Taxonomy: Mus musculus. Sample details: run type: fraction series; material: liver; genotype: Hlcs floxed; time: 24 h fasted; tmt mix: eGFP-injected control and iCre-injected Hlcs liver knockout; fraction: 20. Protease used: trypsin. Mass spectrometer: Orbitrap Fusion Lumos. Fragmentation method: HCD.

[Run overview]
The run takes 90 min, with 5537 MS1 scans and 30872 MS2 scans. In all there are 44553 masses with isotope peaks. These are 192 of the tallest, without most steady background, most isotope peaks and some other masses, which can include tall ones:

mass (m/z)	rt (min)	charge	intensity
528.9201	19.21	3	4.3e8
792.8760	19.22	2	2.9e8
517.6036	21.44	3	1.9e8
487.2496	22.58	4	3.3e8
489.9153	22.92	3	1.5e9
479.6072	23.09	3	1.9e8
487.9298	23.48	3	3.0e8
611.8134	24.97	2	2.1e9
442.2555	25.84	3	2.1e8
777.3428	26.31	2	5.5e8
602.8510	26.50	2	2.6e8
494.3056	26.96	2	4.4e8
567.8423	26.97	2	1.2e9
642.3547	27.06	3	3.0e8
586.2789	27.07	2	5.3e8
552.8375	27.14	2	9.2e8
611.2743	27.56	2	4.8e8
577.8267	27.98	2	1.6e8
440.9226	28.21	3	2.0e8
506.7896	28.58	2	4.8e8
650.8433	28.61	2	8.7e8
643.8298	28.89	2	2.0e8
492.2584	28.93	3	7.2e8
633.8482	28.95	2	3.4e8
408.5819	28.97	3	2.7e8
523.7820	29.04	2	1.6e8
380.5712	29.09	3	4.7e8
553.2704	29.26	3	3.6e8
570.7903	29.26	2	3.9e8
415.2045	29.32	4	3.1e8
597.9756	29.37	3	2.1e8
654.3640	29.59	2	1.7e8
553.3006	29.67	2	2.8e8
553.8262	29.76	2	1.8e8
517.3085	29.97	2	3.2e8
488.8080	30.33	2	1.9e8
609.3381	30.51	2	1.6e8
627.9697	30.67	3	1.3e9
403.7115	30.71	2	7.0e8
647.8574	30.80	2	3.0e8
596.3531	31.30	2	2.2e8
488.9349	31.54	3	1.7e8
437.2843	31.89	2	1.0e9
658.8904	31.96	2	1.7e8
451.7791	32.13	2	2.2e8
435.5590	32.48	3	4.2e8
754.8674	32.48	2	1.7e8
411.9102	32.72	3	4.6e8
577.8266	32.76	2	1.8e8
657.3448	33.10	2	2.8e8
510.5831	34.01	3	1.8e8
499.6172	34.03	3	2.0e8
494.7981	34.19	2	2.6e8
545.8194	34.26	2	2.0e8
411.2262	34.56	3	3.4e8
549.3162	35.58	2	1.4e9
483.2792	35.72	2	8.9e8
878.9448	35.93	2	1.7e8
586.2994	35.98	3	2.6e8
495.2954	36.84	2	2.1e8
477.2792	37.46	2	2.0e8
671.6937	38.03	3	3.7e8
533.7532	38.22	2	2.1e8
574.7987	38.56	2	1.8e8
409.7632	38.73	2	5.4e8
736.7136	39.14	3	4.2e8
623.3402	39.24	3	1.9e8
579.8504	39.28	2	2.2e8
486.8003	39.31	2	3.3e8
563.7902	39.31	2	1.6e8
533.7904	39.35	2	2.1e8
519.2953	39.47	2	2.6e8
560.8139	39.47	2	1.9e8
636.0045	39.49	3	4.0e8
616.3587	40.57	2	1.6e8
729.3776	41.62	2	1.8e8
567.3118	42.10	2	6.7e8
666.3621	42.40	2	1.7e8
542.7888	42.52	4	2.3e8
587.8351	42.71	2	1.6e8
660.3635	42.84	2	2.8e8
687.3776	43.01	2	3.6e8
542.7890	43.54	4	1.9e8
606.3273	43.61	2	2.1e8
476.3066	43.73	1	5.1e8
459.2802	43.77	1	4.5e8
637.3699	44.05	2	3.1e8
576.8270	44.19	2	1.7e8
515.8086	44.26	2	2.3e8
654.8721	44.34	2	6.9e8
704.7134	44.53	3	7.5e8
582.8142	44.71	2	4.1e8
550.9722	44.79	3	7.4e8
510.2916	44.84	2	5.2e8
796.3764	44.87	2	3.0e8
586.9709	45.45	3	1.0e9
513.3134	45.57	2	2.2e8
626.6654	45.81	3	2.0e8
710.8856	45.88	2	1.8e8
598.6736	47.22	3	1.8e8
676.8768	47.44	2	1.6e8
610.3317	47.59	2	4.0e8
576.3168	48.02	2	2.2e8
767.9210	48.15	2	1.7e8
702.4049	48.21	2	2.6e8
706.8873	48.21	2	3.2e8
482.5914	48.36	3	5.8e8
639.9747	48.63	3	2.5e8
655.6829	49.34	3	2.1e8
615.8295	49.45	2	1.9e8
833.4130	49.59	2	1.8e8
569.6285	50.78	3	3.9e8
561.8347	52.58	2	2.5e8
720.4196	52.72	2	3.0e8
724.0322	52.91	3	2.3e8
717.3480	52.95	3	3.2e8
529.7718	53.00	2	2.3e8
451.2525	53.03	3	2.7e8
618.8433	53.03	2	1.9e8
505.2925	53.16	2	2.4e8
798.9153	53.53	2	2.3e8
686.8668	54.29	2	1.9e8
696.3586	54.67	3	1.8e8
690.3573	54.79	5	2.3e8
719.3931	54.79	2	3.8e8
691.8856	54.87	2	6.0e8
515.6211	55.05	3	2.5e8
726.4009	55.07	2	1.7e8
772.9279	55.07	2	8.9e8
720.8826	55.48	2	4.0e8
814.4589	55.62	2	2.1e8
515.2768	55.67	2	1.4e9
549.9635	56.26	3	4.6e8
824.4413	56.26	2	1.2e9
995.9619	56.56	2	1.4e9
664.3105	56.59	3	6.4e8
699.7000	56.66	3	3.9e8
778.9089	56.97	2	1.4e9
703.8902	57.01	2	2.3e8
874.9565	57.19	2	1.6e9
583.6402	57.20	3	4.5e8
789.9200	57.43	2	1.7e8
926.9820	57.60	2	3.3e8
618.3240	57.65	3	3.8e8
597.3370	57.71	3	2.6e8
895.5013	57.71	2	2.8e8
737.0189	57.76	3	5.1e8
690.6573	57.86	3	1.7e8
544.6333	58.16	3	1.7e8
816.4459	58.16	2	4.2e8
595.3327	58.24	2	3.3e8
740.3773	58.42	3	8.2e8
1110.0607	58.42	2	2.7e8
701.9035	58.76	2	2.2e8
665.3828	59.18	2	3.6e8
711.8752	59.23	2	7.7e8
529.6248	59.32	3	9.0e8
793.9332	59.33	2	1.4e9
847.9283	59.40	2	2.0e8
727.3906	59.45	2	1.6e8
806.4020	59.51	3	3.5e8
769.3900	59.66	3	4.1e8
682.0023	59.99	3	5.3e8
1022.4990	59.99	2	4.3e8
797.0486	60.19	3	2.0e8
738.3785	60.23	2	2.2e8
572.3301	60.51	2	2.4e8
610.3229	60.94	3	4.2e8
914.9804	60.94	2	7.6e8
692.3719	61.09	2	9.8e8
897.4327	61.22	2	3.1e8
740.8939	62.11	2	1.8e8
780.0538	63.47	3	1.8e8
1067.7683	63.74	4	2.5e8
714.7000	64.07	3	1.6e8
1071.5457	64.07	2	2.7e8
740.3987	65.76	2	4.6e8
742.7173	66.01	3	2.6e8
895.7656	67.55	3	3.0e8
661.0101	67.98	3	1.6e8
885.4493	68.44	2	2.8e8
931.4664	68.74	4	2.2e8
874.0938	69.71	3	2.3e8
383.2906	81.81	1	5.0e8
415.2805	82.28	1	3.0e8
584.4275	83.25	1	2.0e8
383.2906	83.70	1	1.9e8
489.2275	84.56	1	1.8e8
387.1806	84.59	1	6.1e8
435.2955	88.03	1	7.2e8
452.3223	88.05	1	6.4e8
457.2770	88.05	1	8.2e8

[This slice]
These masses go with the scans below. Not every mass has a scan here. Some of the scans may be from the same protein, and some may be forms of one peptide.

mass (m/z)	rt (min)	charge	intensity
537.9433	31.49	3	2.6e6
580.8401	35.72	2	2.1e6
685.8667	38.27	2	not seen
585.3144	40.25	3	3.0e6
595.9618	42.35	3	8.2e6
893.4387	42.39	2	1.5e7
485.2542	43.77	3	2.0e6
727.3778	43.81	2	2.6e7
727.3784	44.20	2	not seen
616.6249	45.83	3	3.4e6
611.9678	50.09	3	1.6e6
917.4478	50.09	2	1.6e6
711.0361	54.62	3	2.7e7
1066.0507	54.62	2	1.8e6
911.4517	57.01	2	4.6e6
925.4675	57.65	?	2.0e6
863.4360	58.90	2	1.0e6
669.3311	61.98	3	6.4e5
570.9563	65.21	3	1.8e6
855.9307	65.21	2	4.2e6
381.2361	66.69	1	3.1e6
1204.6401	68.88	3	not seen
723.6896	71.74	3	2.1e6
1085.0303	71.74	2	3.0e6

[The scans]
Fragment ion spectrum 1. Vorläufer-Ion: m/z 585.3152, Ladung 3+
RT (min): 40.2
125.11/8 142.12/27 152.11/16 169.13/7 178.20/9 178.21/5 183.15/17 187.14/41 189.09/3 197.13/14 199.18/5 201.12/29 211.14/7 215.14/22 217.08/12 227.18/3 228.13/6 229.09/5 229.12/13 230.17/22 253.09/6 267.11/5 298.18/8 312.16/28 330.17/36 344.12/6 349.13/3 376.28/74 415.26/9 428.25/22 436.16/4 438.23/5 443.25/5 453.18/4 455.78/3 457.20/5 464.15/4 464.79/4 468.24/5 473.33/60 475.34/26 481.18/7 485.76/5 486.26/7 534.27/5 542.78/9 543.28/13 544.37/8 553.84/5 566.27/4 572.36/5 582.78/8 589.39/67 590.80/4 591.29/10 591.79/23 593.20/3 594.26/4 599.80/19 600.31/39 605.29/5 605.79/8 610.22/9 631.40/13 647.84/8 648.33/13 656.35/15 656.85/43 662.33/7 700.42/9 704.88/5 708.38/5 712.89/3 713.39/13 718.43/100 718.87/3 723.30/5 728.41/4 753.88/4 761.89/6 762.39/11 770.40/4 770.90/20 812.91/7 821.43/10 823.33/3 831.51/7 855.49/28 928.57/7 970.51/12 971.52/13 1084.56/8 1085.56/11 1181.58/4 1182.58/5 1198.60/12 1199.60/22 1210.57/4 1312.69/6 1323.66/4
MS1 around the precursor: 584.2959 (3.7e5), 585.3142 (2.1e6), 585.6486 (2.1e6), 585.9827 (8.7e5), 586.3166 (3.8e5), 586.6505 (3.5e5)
Peptide: LTDIINNDHENVK[+229.1629] - confident
Source protein: Glycerol-3-phosphate dehydrogenase 1-like protein (Gpd1l, Q3ULJ0)
Peak annotations: 718.43 is y4; 376.28 is y1; 589.39 is y3; 187.14 is a2; 330.17 is b3; 201.12 is int DI-28; 855.49 is y5; 312.16 is b3-18; 475.34 is y2; 215.14 is b2; 230.17 is cleaved tag; 428.25 is y5^2; 599.80 is y8^2; 656.35 is y9^2; 197.13 is b2-18; 971.52 is y6 iso1; 229.12 is int DI; 1198.60 is y8; 970.51 is y6; 217.08 is int TD; 762.39 is y11-17^2 iso1; 591.29 is y8-17^2; 700.42 is y4-18; 542.78 is y7^2; 415.26 is a4; 647.84 is y9-17^2; 1084.56 is y7; 481.18 is int NNDH; 486.26 is y6^2 iso1; 344.12 is int NND; 761.89 is y11-17^2; 228.13 is int IN; 253.09 is int DH; 485.76 is y6^2; 534.27 is y7-17^2; 229.09 is int NN; 457.20 is int INND; 199.18 is int II-28; 267.11 is int HE; 443.25 is b4; 1182.58 is y8-17 iso1; 572.36 is y3-17; 590.80 is y8-18^2; 1181.58 is y8-17; 770.40 is y11^2; 712.89 is y10^2; 189.09 is int TD-28; 227.18 is int II

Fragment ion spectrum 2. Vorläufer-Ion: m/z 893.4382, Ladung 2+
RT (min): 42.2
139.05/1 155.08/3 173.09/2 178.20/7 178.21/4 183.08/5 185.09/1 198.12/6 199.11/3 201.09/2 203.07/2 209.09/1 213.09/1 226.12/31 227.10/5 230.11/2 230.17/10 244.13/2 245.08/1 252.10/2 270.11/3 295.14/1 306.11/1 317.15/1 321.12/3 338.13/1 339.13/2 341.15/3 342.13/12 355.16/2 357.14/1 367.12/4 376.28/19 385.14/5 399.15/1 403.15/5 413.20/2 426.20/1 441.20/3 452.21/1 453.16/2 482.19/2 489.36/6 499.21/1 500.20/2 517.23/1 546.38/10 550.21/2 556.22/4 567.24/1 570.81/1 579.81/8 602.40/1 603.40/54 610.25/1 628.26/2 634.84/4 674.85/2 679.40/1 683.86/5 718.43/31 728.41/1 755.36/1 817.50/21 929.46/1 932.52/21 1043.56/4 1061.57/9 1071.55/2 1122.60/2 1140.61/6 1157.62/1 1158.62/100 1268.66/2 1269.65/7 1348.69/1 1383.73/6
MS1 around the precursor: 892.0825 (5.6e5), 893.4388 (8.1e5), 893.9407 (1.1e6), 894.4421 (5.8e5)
Peptide: EASDPQPEDVDGGLK[+229.1629] - confident
Source protein: F-actin-capping protein subunit alpha-1 (Capza1, P47753)
Peak annotations: 1158.62 is y9; 603.40 is y4; 718.43 is y5; 226.12 is int PQ; 817.50 is y6; 932.52 is y7; 376.28 is y1; 342.13 is int PED; 230.17 is cleaved tag; 546.38 is y3; 1061.57 is y8; 579.81 is y9^2; 1269.65 is y10-17; 1383.73 is y11; 1140.61 is y9-18; 489.36 is y2; 198.12 is int PQ-28; 385.14 is b4-18; 683.86 is y11-17^2; 403.15 is b4; 183.08 is b2-18; 227.10 is int PE; 556.22 is int PEDVD; 634.84 is y10-18^2; 1043.56 is y8-18; 341.15 is int DPQ; 441.20 is int PEDV; 270.11 is b3-18; 199.11 is int PE-28; 201.09 is b2; 628.26 is b6; 173.09 is a2; 500.20 is b5; 482.19 is b5-18; 1268.66 is y10-18; 203.07 is int SD; 355.16 is int QPE; 209.09 is int PE-18; 567.24 is int PQPED; 185.09 is int DP-28; 610.25 is b6-18; 570.81 is y9-18^2; 213.09 is int DP; 452.21 is int PQPE; 245.08 is int ED

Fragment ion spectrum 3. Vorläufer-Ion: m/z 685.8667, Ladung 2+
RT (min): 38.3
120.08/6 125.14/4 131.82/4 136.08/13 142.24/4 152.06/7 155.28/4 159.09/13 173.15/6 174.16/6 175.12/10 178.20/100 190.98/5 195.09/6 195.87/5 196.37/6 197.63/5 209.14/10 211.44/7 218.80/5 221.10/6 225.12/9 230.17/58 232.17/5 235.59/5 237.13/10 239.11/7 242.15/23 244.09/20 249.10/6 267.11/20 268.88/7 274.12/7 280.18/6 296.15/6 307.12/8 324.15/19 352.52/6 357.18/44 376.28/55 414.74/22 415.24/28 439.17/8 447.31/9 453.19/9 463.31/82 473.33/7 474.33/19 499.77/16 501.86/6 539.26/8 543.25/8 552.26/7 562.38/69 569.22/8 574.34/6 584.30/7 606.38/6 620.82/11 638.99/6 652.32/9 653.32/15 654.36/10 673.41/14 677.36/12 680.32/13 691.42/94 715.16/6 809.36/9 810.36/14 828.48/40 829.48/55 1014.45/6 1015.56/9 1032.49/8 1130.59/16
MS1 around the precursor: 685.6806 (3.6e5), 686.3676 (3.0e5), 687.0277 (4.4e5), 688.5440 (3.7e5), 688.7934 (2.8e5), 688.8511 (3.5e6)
Peptide: LQDWHEVSK[+229.1629] - confident
Source protein: Tubulin-specific chaperone cofactor E-like protein (Tbcel, Q8C5W3)
Peak annotations: 691.42 is y4; 463.31 is y2; 562.38 is y3; 230.17 is cleaved tag; 376.28 is y1; 357.18 is b3; 828.48 is y5; 242.15 is b2; 414.74 is y5^2; 244.09 is int QD; 267.11 is int HE; 324.15 is int WH; 673.41 is y4-18; 159.09 is immonium W; 680.32 is b5; 809.36 is b6; 652.32 is a5; 225.12 is b2-17; 453.19 is int WHE; 439.17 is int DWH; 543.25 is b4; 239.11 is int HE-28; 552.26 is int WHEV; 249.10 is int HE-18; 296.15 is int WH-28

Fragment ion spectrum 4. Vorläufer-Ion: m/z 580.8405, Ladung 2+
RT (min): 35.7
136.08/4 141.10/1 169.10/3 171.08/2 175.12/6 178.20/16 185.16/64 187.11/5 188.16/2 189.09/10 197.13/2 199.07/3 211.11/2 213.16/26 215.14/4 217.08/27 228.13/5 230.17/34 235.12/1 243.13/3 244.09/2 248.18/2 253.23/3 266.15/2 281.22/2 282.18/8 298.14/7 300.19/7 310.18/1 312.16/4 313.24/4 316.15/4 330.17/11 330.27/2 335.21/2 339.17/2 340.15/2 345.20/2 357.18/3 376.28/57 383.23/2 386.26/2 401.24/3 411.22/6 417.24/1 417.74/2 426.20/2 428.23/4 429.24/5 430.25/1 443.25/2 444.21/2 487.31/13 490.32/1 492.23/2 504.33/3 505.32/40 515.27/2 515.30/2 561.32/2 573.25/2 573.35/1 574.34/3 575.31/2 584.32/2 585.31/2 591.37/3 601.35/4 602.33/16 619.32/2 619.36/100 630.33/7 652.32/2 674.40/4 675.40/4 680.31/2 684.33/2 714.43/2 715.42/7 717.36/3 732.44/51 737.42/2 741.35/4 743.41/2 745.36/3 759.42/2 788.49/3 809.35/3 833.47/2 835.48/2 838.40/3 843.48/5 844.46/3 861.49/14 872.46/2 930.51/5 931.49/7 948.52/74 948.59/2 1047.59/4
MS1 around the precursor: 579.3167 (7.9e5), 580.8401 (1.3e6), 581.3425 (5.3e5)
Peptide: LVSELNEK[+229.1629] - confident
Source protein: Kinectin (Ktn1, Q61595)
Peak annotations: 619.36 is y3; 948.52 is y6; 185.16 is a2; 376.28 is y1; 732.44 is y4; 505.32 is y2; 230.17 is cleaved tag; 217.08 is int SE; 213.16 is b2; 602.33 is y3-17; 861.49 is y5; 487.31 is y2-18; 330.17 is int SEL; 189.09 is int SE-28; 282.18 is b3-18; 715.42 is y4-17; 298.14 is int VSE-18; 931.49 is y6-17; 300.19 is b3; 411.22 is b4-18; 930.51 is y6-18; 228.13 is int LN; 187.11 is int VS; 843.48 is y5-18; 429.24 is b4; 601.35 is y3-18; 1047.59 is y7; 215.14 is int EL-28; 312.16 is int SEL-18; 316.15 is int VSE; 199.07 is int SE-18; 844.46 is y5-17; 169.10 is int VS-18; 243.13 is int EL; 357.18 is int ELN; 401.24 is a4; 244.09 is int NE; 714.43 is y4-18; 339.17 is int ELN-18; 444.21 is int SELN

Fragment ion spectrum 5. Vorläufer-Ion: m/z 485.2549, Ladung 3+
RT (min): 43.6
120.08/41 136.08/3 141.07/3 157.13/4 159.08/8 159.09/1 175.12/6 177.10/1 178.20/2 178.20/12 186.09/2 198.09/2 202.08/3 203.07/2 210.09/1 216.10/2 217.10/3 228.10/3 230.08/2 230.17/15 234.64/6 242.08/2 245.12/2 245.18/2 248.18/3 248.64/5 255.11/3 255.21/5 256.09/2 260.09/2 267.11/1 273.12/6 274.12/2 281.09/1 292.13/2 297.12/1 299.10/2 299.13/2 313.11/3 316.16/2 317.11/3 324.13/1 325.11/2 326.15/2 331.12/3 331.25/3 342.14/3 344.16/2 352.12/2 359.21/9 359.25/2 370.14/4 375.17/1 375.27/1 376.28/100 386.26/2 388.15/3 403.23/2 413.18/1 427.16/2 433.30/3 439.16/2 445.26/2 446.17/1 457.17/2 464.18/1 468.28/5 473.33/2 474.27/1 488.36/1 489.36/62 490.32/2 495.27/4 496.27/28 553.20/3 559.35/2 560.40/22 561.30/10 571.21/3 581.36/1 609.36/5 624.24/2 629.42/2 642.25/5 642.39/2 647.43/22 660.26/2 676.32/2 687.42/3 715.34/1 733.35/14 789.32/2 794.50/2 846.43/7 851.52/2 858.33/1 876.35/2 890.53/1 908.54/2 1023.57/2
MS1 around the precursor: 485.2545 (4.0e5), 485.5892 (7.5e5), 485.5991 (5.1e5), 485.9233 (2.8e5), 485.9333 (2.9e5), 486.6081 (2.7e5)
Peptide: ASGGASDGGFSAIK[+229.1629] - confident
Source protein: Proline dehydrogenase 1, mitochondrial (Prodh, Q9WU79)
Peak annotations: 376.28 is y1; 489.36 is y2; 120.08 is immonium F; 560.40 is y3; 647.43 is y4; 230.17 is cleaved tag; 159.08 is b2; 273.12 is b4; 642.25 is b9-18; 141.07 is b2-18; 202.08 is int SGG; 317.11 is int SDGG; 255.11 is b4-18; 331.12 is int GASD; 794.50 is y5; 260.09 is int SDG; 198.09 is b3-18; 629.42 is y4-18; 245.12 is a4; 326.15 is b5-18; 186.09 is int GGA; 292.13 is int GFS; 660.26 is b9; 851.52 is y6; 876.35 is b11-18; 230.08 is int DGG; 908.54 is y7; 216.10 is b3; 359.25 is y1-17; 789.32 is b10-18; 242.08 is int SDG-18; 316.16 is a5; 1023.57 is y8; 245.18 is y2^2; 344.16 is b5; 203.07 is int SD; 274.12 is int GFS-18; 890.53 is y7-18; 413.18 is b6-18

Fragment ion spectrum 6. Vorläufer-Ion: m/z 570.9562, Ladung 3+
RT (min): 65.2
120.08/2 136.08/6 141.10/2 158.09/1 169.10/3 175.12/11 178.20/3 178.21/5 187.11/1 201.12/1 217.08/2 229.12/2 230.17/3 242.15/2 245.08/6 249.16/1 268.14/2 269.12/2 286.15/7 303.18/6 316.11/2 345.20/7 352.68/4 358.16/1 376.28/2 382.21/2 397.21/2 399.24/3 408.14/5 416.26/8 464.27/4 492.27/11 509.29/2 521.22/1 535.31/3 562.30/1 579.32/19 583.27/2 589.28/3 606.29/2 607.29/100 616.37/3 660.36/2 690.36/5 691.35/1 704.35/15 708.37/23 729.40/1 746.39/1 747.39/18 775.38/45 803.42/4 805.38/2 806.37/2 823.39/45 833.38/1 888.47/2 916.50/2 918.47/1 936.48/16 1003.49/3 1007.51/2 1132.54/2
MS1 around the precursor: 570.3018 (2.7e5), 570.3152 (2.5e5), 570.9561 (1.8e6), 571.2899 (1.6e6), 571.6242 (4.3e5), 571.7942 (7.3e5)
Peptide: [+229.1629]-DFDPAIN[+0.9840]EYLQR - confident
Source protein: Fructose-1,6-bisphosphatase 1 (Fbp1, Q9QXD6)
Peak annotations: 607.29 is b3; 775.38 is b5; 823.39 is y6; 708.37 is y5; 579.32 is y4; 747.39 is a5; 936.48 is y7; 704.35 is b4; 492.27 is b2; 175.12 is y1; 416.26 is y3; 345.20 is b1; 286.15 is y2-17; 136.08 is immonium Y; 245.08 is int N[+0.9840]E; 303.18 is y2; 408.14 is int N[+0.9840]EY; 690.36 is y5-18; 464.27 is a2; 1003.49 is b7; 230.17 is cleaved tag; 399.24 is y3-17; 589.28 is b3-18; 169.10 is int PA; 1007.51 is y8; 806.37 is y6-17; 229.12 is int IN[+0.9840]; 242.15 is int LQ; 120.08 is immonium F; 217.08 is int N[+0.9840]E-28; 888.47 is b6; 1132.54 is b8; 397.21 is int DPAI; 141.10 is int PA-28; 805.38 is y6-18; 562.30 is y4-17; 358.16 is int IN[+0.9840]E; 521.22 is int IN[+0.9840]EY; 201.12 is int IN[+0.9840]-28; 918.47 is y7-18; 691.35 is y5-17; 158.09 is y1-17

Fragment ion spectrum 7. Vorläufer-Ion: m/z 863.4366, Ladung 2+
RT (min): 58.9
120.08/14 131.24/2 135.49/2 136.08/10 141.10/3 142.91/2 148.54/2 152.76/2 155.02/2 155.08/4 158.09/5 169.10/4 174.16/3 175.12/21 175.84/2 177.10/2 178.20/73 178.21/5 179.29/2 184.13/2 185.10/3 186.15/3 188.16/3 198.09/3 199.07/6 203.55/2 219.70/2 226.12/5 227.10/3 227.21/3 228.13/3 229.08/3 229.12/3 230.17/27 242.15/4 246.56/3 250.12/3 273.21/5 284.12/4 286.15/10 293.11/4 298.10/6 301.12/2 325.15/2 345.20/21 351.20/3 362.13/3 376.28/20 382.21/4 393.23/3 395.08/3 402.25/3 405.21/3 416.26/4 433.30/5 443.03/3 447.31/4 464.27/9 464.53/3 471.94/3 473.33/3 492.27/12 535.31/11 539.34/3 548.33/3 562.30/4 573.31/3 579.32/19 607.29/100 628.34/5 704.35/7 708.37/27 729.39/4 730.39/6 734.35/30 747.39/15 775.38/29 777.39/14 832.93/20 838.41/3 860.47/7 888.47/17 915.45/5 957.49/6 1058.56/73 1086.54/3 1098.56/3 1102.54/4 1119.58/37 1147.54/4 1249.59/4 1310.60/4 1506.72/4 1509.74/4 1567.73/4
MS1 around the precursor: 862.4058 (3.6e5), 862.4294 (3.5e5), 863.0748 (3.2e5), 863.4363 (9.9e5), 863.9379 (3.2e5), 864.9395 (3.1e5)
Peptide: unknown

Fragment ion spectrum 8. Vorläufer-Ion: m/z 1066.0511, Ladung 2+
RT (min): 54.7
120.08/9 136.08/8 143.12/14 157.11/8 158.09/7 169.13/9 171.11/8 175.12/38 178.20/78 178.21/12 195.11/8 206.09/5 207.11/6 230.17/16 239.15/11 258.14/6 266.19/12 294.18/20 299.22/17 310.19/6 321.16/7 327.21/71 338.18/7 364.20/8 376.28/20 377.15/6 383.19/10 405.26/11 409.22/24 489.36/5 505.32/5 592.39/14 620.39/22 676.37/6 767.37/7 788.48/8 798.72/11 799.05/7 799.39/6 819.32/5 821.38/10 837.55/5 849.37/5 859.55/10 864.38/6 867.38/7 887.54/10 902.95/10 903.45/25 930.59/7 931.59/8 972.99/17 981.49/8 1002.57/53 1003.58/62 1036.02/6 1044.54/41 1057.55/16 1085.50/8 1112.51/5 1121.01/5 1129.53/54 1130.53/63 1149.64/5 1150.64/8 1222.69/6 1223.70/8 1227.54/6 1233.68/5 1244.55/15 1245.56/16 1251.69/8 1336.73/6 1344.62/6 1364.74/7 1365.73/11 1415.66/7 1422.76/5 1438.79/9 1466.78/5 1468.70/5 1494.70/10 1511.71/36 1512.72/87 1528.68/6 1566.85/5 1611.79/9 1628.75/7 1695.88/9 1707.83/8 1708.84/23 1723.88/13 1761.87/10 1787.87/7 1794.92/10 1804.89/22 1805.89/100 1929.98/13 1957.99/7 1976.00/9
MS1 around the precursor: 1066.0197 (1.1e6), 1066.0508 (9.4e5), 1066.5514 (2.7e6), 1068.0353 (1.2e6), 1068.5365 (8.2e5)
Peptide: AVRPPVPAVDFTNTQEAYR - confident
Source protein: Proline dehydrogenase 1, mitochondrial (Prodh, Q9WU79)
Peak annotations: 327.21 is b3; 1130.53 is y9 iso1; 1003.58 is b10 iso1; 1129.53 is y9; 1002.57 is b10; 175.12 is y1; 1511.71 is y13; 409.22 is y3; 620.39 is b6; 1804.89 is y16; 294.18 is int PPV; 299.22 is a3; 1245.56 is y10 iso1; 1057.55 is p-17^2; 1244.55 is y10; 592.39 is a6; 143.12 is a2; 1365.73 is b13 iso1; 859.55 is a9; 887.54 is b9; 383.19 is int PAVD; 902.95 is y16^2; 1494.70 is y13-17; 120.08 is immonium F; 171.11 is b2; 136.08 is immonium Y; 1707.83 is y15; 157.11 is y1-18; 788.48 is b8; 767.37 is y6; 321.16 is y2-17; 338.18 is y2; 158.09 is y1-17; 1364.74 is b13; 1787.87 is y16-17; 864.38 is y7-17; 310.19 is b3-17; 1336.73 is a13; 1149.64 is b11

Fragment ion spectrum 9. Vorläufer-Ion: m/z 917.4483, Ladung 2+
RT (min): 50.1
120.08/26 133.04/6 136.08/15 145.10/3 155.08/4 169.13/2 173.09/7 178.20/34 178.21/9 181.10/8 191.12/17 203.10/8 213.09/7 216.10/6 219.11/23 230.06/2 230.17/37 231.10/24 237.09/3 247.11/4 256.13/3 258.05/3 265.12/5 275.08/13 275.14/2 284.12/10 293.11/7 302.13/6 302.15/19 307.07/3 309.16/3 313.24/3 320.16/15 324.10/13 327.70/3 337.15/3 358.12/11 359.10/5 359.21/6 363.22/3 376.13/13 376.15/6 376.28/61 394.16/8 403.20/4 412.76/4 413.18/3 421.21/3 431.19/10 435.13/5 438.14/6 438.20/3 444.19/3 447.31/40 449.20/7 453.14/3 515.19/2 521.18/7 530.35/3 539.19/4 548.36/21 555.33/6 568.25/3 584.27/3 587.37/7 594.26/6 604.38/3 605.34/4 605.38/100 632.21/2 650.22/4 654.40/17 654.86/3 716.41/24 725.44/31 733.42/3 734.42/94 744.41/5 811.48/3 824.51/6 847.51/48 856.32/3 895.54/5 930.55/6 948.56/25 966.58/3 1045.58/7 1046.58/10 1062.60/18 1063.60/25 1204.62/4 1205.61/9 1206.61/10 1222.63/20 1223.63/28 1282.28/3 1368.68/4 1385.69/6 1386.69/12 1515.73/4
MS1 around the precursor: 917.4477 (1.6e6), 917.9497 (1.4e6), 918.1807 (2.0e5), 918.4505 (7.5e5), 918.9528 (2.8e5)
Peptide: FATEYC[+57.0215]NTIEGTAK[+229.1629] - confident
Source protein: Dynamin-1-like protein (Dnm1l, Q8K1M6)
Peak annotations: 605.38 is y4; 734.42 is y5; 376.28 is y1; 847.51 is y6; 447.31 is y2; 230.17 is cleaved tag; 1223.63 is y9 iso1; 120.08 is immonium F; 948.56 is y7; 231.10 is int TE; 716.41 is y5-18; 219.11 is b2; 548.36 is y3; 1222.63 is y9; 302.15 is b3-18; 1062.60 is y8; 191.12 is a2; 136.08 is immonium Y; 320.16 is b3; 324.10 is int YC[+57.0215]; 275.08 is int C[+57.0215]N; 376.13 is int C[+57.0215]NT; 358.12 is int C[+57.0215]NT-18; 431.19 is b4-18; 1206.61 is y9-17 iso1; 284.12 is int ATE-18; 1205.61 is y9-17; 394.16 is int TEY; 203.10 is int TE-28; 1045.58 is y8-17; 293.11 is int EY; 587.37 is y4-18; 449.20 is b4; 213.09 is int TE-18; 173.09 is int AT; 376.15 is int TEY-18; 1385.69 is y10; 133.04 is immonium C(cam); 930.55 is y7-18; 216.10 is int NT; 302.13 is int ATE; 594.26 is b5-18; 438.14 is int YC[+57.0215]N; 435.13 is int EYC[+57.0215]-18; 265.12 is int EY-28; 539.19 is int YC[+57.0215]NT; 1204.62 is y9-18; 155.08 is int AT-18; 421.21 is a4; 530.35 is y3-18; 453.14 is int EYC[+57.0215]; 145.10 is int AT-28

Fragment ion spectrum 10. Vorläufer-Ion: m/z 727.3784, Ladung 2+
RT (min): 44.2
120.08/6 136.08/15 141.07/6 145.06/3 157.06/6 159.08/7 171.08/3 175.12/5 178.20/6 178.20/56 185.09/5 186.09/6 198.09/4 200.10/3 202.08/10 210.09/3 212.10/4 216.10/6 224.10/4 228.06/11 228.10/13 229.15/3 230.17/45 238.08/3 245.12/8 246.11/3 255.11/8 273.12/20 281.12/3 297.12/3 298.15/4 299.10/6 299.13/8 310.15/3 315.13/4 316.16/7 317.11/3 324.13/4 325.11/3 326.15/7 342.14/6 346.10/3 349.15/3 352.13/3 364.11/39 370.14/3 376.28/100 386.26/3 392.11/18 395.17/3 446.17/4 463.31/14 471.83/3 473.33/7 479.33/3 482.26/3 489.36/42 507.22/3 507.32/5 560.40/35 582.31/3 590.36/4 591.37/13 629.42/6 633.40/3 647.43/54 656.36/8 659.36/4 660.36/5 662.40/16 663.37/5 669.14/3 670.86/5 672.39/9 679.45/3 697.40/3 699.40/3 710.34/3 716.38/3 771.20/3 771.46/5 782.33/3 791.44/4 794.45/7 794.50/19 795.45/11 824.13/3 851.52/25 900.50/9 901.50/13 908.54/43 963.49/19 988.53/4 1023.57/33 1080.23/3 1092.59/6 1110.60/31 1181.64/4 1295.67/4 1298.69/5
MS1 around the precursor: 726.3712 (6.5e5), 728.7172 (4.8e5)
The same neutral mass as scan 5, at another charge. The peaks in common include scan 5's y1, y2, y3, y4, y5, y6, y7 and y8.
Peptide: ASGGASDGGFSAIK[+229.1629] - confident
Source protein: Proline dehydrogenase 1, mitochondrial (Prodh, Q9WU79)
Peak annotations: 376.28 is y1; 647.43 is y4; 230.17 is cleaved tag; 908.54 is y7; 489.36 is y2; 560.40 is y3; 1023.57 is y8; 1110.60 is y9; 851.52 is y6; 273.12 is b4; 794.50 is y5; 202.08 is int SGG; 255.11 is b4-18; 245.12 is a4; 326.15 is b5-18; 159.08 is b2; 629.42 is y4-18; 120.08 is immonium F; 141.07 is b2-18; 216.10 is b3; 1092.59 is y9-18; 186.09 is int GGA; 1295.67 is y12; 198.09 is b3-18; 1181.64 is y10; 145.06 is int SG; 349.15 is int GGFS; 582.31 is y10-18^2; 317.11 is int SDGG

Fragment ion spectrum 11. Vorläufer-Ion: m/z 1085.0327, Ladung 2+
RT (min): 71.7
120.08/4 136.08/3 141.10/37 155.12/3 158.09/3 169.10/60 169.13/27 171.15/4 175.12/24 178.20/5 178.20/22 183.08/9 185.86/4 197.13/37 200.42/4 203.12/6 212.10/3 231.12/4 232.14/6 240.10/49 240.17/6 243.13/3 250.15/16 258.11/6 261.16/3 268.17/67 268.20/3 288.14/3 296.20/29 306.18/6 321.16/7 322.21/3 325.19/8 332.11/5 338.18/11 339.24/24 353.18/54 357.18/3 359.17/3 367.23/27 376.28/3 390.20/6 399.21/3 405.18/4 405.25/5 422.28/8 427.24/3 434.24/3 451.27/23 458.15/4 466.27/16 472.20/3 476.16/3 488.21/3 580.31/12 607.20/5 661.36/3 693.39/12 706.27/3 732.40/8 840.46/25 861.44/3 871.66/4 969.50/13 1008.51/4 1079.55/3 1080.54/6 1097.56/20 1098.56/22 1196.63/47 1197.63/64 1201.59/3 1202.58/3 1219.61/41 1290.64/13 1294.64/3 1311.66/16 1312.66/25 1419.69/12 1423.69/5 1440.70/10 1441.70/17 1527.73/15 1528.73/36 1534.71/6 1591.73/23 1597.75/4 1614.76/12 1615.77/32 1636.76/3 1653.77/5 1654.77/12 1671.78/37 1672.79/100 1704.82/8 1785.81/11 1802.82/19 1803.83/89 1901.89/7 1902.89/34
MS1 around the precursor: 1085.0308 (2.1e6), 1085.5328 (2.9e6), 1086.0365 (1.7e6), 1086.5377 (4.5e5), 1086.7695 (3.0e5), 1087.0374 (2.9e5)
Peptide: APVVMGSSEDVQEFLEIYR - confident
Source protein: Fructose-1,6-bisphosphatase 1 (Fbp1, Q9QXD6)
Peak annotations: 268.17 is b3; 1197.63 is y9 iso1; 169.10 is b2; 1196.63 is y9; 141.10 is a2; 1671.78 is y14; 296.20 is int PVV; 367.23 is b4; 840.46 is y6; 175.12 is y1; 339.24 is a4; 451.27 is y3; 1098.56 is y8 iso1; 1097.56 is y8; 1802.82 is y15; 1441.70 is y11 iso1; 250.15 is b3-18; 1311.66 is y10; 1527.73 is y12; 969.50 is y7; 1614.76 is y13; 693.39 is y5; 580.31 is y4; 338.18 is y2; 1785.81 is y15-17; 1440.70 is y11; 1901.89 is y16; 321.16 is y2-17; 1080.54 is y8-17; 240.17 is a3; 390.20 is int EFL; 332.11 is int SED; 1653.77 is y14-18; 405.18 is int QEF; 120.08 is immonium F; 158.09 is y1-17; 288.14 is int VMG; 136.08 is immonium Y; 472.20 is int EDVQ; 357.18 is int VQE; 1079.55 is y8-18; 427.24 is int PVVM; 1294.64 is y10-17; 434.24 is y3-17

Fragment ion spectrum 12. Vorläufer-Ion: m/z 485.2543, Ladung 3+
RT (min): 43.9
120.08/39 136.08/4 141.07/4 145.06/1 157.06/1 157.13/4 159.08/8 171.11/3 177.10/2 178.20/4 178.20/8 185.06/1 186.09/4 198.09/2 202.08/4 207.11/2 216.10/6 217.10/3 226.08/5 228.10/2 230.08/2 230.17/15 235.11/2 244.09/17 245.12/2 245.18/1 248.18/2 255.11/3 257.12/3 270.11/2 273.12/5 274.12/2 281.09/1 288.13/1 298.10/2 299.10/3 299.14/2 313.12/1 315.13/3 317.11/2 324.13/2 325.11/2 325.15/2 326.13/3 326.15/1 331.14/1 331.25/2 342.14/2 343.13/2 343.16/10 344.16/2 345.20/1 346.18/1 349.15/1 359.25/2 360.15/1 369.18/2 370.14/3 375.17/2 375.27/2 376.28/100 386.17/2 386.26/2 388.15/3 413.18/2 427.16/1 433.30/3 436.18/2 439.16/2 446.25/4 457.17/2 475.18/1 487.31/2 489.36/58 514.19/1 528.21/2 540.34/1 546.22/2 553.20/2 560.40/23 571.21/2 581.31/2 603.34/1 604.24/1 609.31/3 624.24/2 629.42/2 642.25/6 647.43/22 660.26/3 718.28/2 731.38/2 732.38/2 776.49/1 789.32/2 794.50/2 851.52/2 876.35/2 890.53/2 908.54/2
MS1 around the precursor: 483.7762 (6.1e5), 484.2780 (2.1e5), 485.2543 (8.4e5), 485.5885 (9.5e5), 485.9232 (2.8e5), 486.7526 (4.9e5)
Same neutral mass as scan 10, in a different charge state and at about the same time. The peaks in common include that scan's b4, y1, y2, y3, y4, y5, y6 and y7.
Peptide: ASGGASDGGFSAIK[+229.1629] - confident
Source protein: Proline dehydrogenase 1, mitochondrial (Prodh, Q9WU79)
Peak annotations: 376.28 is y1; 489.36 is y2; 120.08 is immonium F; 560.40 is y3; 647.43 is y4; 230.17 is cleaved tag; 159.08 is b2; 642.25 is b9-18; 216.10 is b3; 273.12 is b4; 186.09 is int GGA; 141.07 is b2-18; 202.08 is int SGG; 660.26 is b9; 255.11 is b4-18; 217.10 is int FS-18; 344.16 is b5; 359.25 is y1-17; 198.09 is b3-18; 789.32 is b10-18; 245.12 is a4; 413.18 is b6-18; 629.42 is y4-18; 230.08 is int DGG; 528.21 is b7-18; 794.50 is y5; 317.11 is int SDGG; 908.54 is y7; 890.53 is y7-18; 876.35 is b11-18; 207.11 is int FS-28; 235.11 is int FS; 546.22 is b7; 851.52 is y6; 776.49 is y5-18; 326.15 is b5-18; 349.15 is int GGFS; 145.06 is int SG; 245.18 is y2^2

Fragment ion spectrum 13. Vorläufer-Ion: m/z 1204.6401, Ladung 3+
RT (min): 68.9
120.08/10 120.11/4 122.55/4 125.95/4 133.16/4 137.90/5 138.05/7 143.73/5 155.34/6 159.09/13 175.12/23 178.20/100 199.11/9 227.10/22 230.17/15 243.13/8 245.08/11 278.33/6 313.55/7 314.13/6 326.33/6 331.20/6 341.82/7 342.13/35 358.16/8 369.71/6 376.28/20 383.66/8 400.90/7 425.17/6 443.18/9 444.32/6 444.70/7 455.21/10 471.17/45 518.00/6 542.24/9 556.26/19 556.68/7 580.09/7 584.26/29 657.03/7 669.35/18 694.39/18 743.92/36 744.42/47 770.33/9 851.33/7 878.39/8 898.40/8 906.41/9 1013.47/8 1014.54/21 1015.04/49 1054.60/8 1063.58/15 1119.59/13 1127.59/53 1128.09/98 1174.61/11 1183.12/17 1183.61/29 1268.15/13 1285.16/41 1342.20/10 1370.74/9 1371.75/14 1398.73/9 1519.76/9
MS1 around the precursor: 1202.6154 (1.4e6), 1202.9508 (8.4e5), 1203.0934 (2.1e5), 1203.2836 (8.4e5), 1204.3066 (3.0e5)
Peptide: unidentified

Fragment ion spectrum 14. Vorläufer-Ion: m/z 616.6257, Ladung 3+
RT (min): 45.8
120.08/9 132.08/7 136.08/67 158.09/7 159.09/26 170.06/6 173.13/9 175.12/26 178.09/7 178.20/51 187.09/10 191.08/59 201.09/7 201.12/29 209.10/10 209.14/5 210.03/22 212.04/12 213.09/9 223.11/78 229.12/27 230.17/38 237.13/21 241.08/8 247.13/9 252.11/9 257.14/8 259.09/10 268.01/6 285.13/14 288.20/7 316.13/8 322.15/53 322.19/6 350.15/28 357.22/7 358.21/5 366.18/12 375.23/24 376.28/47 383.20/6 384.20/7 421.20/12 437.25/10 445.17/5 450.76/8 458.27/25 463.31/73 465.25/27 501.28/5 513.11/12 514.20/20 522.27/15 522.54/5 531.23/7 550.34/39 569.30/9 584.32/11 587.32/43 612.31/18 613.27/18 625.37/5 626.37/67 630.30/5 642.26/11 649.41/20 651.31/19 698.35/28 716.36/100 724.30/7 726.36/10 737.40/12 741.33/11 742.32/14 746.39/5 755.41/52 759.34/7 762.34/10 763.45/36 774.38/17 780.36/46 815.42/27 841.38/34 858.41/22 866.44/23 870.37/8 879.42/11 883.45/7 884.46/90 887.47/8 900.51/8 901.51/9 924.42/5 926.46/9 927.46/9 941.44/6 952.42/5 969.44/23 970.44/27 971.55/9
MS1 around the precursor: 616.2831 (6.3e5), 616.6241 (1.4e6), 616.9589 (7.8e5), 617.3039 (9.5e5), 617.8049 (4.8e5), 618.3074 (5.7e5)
Peptide: VEVHFNDQVEEM[+15.9949]SIR - confident
Source protein: Tubulin-specific chaperone cofactor E-like protein (Tbcel, Q8C5W3)
Peak annotations: 716.36 is y6-64; 780.36 is y6; 587.32 is y5-64; 841.38 is b7; 201.12 is a2; 815.42 is y7-64; 970.44 is b8 iso1; 229.12 is b2; 465.25 is b4; 175.12 is y1; 458.27 is y4-64; 375.23 is y3; 969.44 is b8; 651.31 is y5; 612.31 is b5; 522.27 is y4; 421.20 is b7^2; 584.32 is a5; 879.42 is y7; 437.25 is a4; 726.36 is b6; 762.34 is y6-18; 120.08 is immonium F; 288.20 is y2; 158.09 is y1-17; 357.22 is y3-18; 941.44 is a8; 358.21 is y3-17; 952.42 is b8-17

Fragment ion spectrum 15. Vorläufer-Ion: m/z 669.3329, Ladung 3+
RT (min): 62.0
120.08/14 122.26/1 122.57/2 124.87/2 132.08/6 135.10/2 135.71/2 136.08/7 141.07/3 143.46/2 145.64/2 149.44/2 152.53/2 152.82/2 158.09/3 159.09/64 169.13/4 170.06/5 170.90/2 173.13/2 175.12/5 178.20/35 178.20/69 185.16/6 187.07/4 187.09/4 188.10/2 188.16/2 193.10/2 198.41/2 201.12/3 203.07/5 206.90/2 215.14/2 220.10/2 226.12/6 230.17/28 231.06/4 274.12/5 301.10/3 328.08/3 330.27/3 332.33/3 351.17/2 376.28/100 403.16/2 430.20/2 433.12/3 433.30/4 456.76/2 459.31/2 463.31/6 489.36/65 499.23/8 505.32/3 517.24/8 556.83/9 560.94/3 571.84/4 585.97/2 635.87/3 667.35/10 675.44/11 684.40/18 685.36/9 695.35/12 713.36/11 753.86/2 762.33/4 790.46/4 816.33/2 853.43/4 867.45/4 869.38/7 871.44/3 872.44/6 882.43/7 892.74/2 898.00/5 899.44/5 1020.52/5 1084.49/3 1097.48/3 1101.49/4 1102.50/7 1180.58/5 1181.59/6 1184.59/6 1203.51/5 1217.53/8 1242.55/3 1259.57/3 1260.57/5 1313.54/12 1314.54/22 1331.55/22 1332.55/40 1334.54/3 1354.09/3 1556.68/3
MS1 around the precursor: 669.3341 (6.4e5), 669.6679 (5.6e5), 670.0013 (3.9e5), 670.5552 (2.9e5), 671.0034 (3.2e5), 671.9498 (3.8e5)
Peptide: EGSSRPVWSDDDWLK[+229.1629] - confident
Source protein: Peptidyl-prolyl cis-trans isomerase E (Ppie, Q9QZH3)
Peak annotations: 376.28 is y1; 489.36 is y2; 159.09 is immonium W; 230.17 is cleaved tag; 1331.55 is b12; 1313.54 is b12-18; 695.35 is b7-18; 675.44 is y3; 713.36 is b7; 685.36 is a7; 517.24 is b5; 499.23 is b5-18; 274.12 is int WS; 203.07 is int SD; 1020.52 is y6; 899.44 is b8; 1101.49 is b10; 790.46 is y4; 231.06 is int DD; 187.07 is b2; 871.44 is a8; 433.12 is int SDDD

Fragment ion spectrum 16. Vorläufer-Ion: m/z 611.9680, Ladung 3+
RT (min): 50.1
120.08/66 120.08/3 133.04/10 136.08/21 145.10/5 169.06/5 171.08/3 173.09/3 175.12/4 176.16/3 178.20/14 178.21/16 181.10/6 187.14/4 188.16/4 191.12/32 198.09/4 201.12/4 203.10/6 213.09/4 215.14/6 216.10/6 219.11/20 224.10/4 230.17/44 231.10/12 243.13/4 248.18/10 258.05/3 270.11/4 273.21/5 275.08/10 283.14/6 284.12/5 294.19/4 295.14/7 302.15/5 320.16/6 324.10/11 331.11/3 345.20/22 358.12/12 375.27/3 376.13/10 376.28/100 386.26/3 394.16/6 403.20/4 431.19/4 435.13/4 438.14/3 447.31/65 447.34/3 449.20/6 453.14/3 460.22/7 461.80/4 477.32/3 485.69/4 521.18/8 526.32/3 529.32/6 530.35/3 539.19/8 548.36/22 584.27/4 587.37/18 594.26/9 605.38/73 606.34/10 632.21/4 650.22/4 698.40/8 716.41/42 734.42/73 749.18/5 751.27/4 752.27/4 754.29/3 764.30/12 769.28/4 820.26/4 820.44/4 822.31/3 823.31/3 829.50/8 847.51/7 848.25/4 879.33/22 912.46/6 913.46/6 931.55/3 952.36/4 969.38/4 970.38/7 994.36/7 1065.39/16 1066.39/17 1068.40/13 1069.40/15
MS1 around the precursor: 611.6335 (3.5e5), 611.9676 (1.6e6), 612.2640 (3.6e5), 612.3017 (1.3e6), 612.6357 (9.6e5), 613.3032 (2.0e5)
The same neutral mass as scan 9, in a different charge state and at about the same time. The peaks in common include that scan's b3, b4, y1, y2, y3, y4, y5 and y6.
Peptide: FATEYC[+57.0215]NTIEGTAK[+229.1629] - confident
Source protein: Dynamin-1-like protein (Dnm1l, Q8K1M6)
Peak annotations: 376.28 is y1; 605.38 is y4; 734.42 is y5; 120.08 is immonium F; 447.31 is y2; 230.17 is cleaved tag; 716.41 is y5-18; 191.12 is a2; 548.36 is y3; 136.08 is immonium Y; 219.11 is b2; 587.37 is y4-18; 358.12 is int C[+57.0215]NT-18; 231.10 is int TE; 324.10 is int YC[+57.0215]; 275.08 is int C[+57.0215]N; 376.13 is int C[+57.0215]NT; 133.04 is immonium C(cam); 594.26 is b5-18; 539.19 is int YC[+57.0215]NT; 829.50 is y6-18; 847.51 is y6; 216.10 is int NT; 203.10 is int TE-28; 394.16 is int TEY; 449.20 is b4; 215.14 is int TI; 320.16 is b3; 302.15 is b3-18; 145.10 is int AT-28; 969.38 is b8-18; 294.19 is y4-18^2; 187.14 is int TI-28; 198.09 is int NT-18; 243.13 is int IE; 431.19 is b4-18; 213.09 is int TE-18; 435.13 is int EYC[+57.0215]-18; 754.29 is b6-18; 173.09 is int AT; 438.14 is int YC[+57.0215]N; 530.35 is y3-18; 453.14 is int EYC[+57.0215]

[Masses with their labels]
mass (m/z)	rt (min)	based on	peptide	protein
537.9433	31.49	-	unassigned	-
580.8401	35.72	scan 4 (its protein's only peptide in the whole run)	LVSELNEK[+229.1629]	Ktn1 (rests on one peptide)
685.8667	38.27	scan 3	LQDWHEVSK[+229.1629]	Tbcel
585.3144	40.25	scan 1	LTDIINNDHENVK[+229.1629]	Gpd1l
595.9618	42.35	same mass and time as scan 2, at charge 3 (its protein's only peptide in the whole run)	EASDPQPEDVDGGLK[+229.1629]	Capza1 (rests on one peptide)
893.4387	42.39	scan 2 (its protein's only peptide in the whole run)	EASDPQPEDVDGGLK[+229.1629]	Capza1 (rests on one peptide)
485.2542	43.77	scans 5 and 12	ASGGASDGGFSAIK[+229.1629]	Prodh
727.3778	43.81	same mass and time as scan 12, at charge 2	ASGGASDGGFSAIK[+229.1629]	Prodh
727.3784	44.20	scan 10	ASGGASDGGFSAIK[+229.1629]	Prodh
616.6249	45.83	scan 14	VEVHFNDQVEEM[+15.9949]SIR	Tbcel
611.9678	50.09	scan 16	FATEYC[+57.0215]NTIEGTAK[+229.1629]	Dnm1l
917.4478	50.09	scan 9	FATEYC[+57.0215]NTIEGTAK[+229.1629]	Dnm1l
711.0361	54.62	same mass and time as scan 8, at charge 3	AVRPPVPAVDFTNTQEAYR	Prodh
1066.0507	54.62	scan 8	AVRPPVPAVDFTNTQEAYR	Prodh
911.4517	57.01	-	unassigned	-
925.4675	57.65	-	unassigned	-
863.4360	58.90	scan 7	unassigned	-
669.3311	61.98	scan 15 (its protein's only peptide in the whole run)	EGSSRPVWSDDDWLK[+229.1629]	Ppie (rests on one peptide)
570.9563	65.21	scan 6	[+229.1629]-DFDPAIN[+0.9840]EYLQR	Fbp1
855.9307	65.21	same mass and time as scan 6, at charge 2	[+229.1629]-DFDPAIN[+0.9840]EYLQR	Fbp1
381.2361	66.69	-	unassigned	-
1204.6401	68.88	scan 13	unassigned	-
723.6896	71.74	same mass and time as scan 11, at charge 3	APVVMGSSEDVQEFLEIYR	Fbp1
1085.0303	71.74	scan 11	APVVMGSSEDVQEFLEIYR	Fbp1

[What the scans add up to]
- Scans 3 and 14: 2 peptides of Tubulin-specific chaperone cofactor E-like protein (Tbcel, Q8C5W3). These scans cover residues 86-94 and 346-360 of its 424 residues.
- Scans 5, 8, 10 and 12: 2 peptides of Proline dehydrogenase 1, mitochondrial (Prodh, Q9WU79). These scans cover residues 44-62 and 220-233 of its 599 residues.
- Scans 6 and 11: 2 peptides of Fructose-1,6-bisphosphatase 1 (Fbp1, Q9QXD6). These scans cover residues 219-230 and 315-333 of its 338 residues.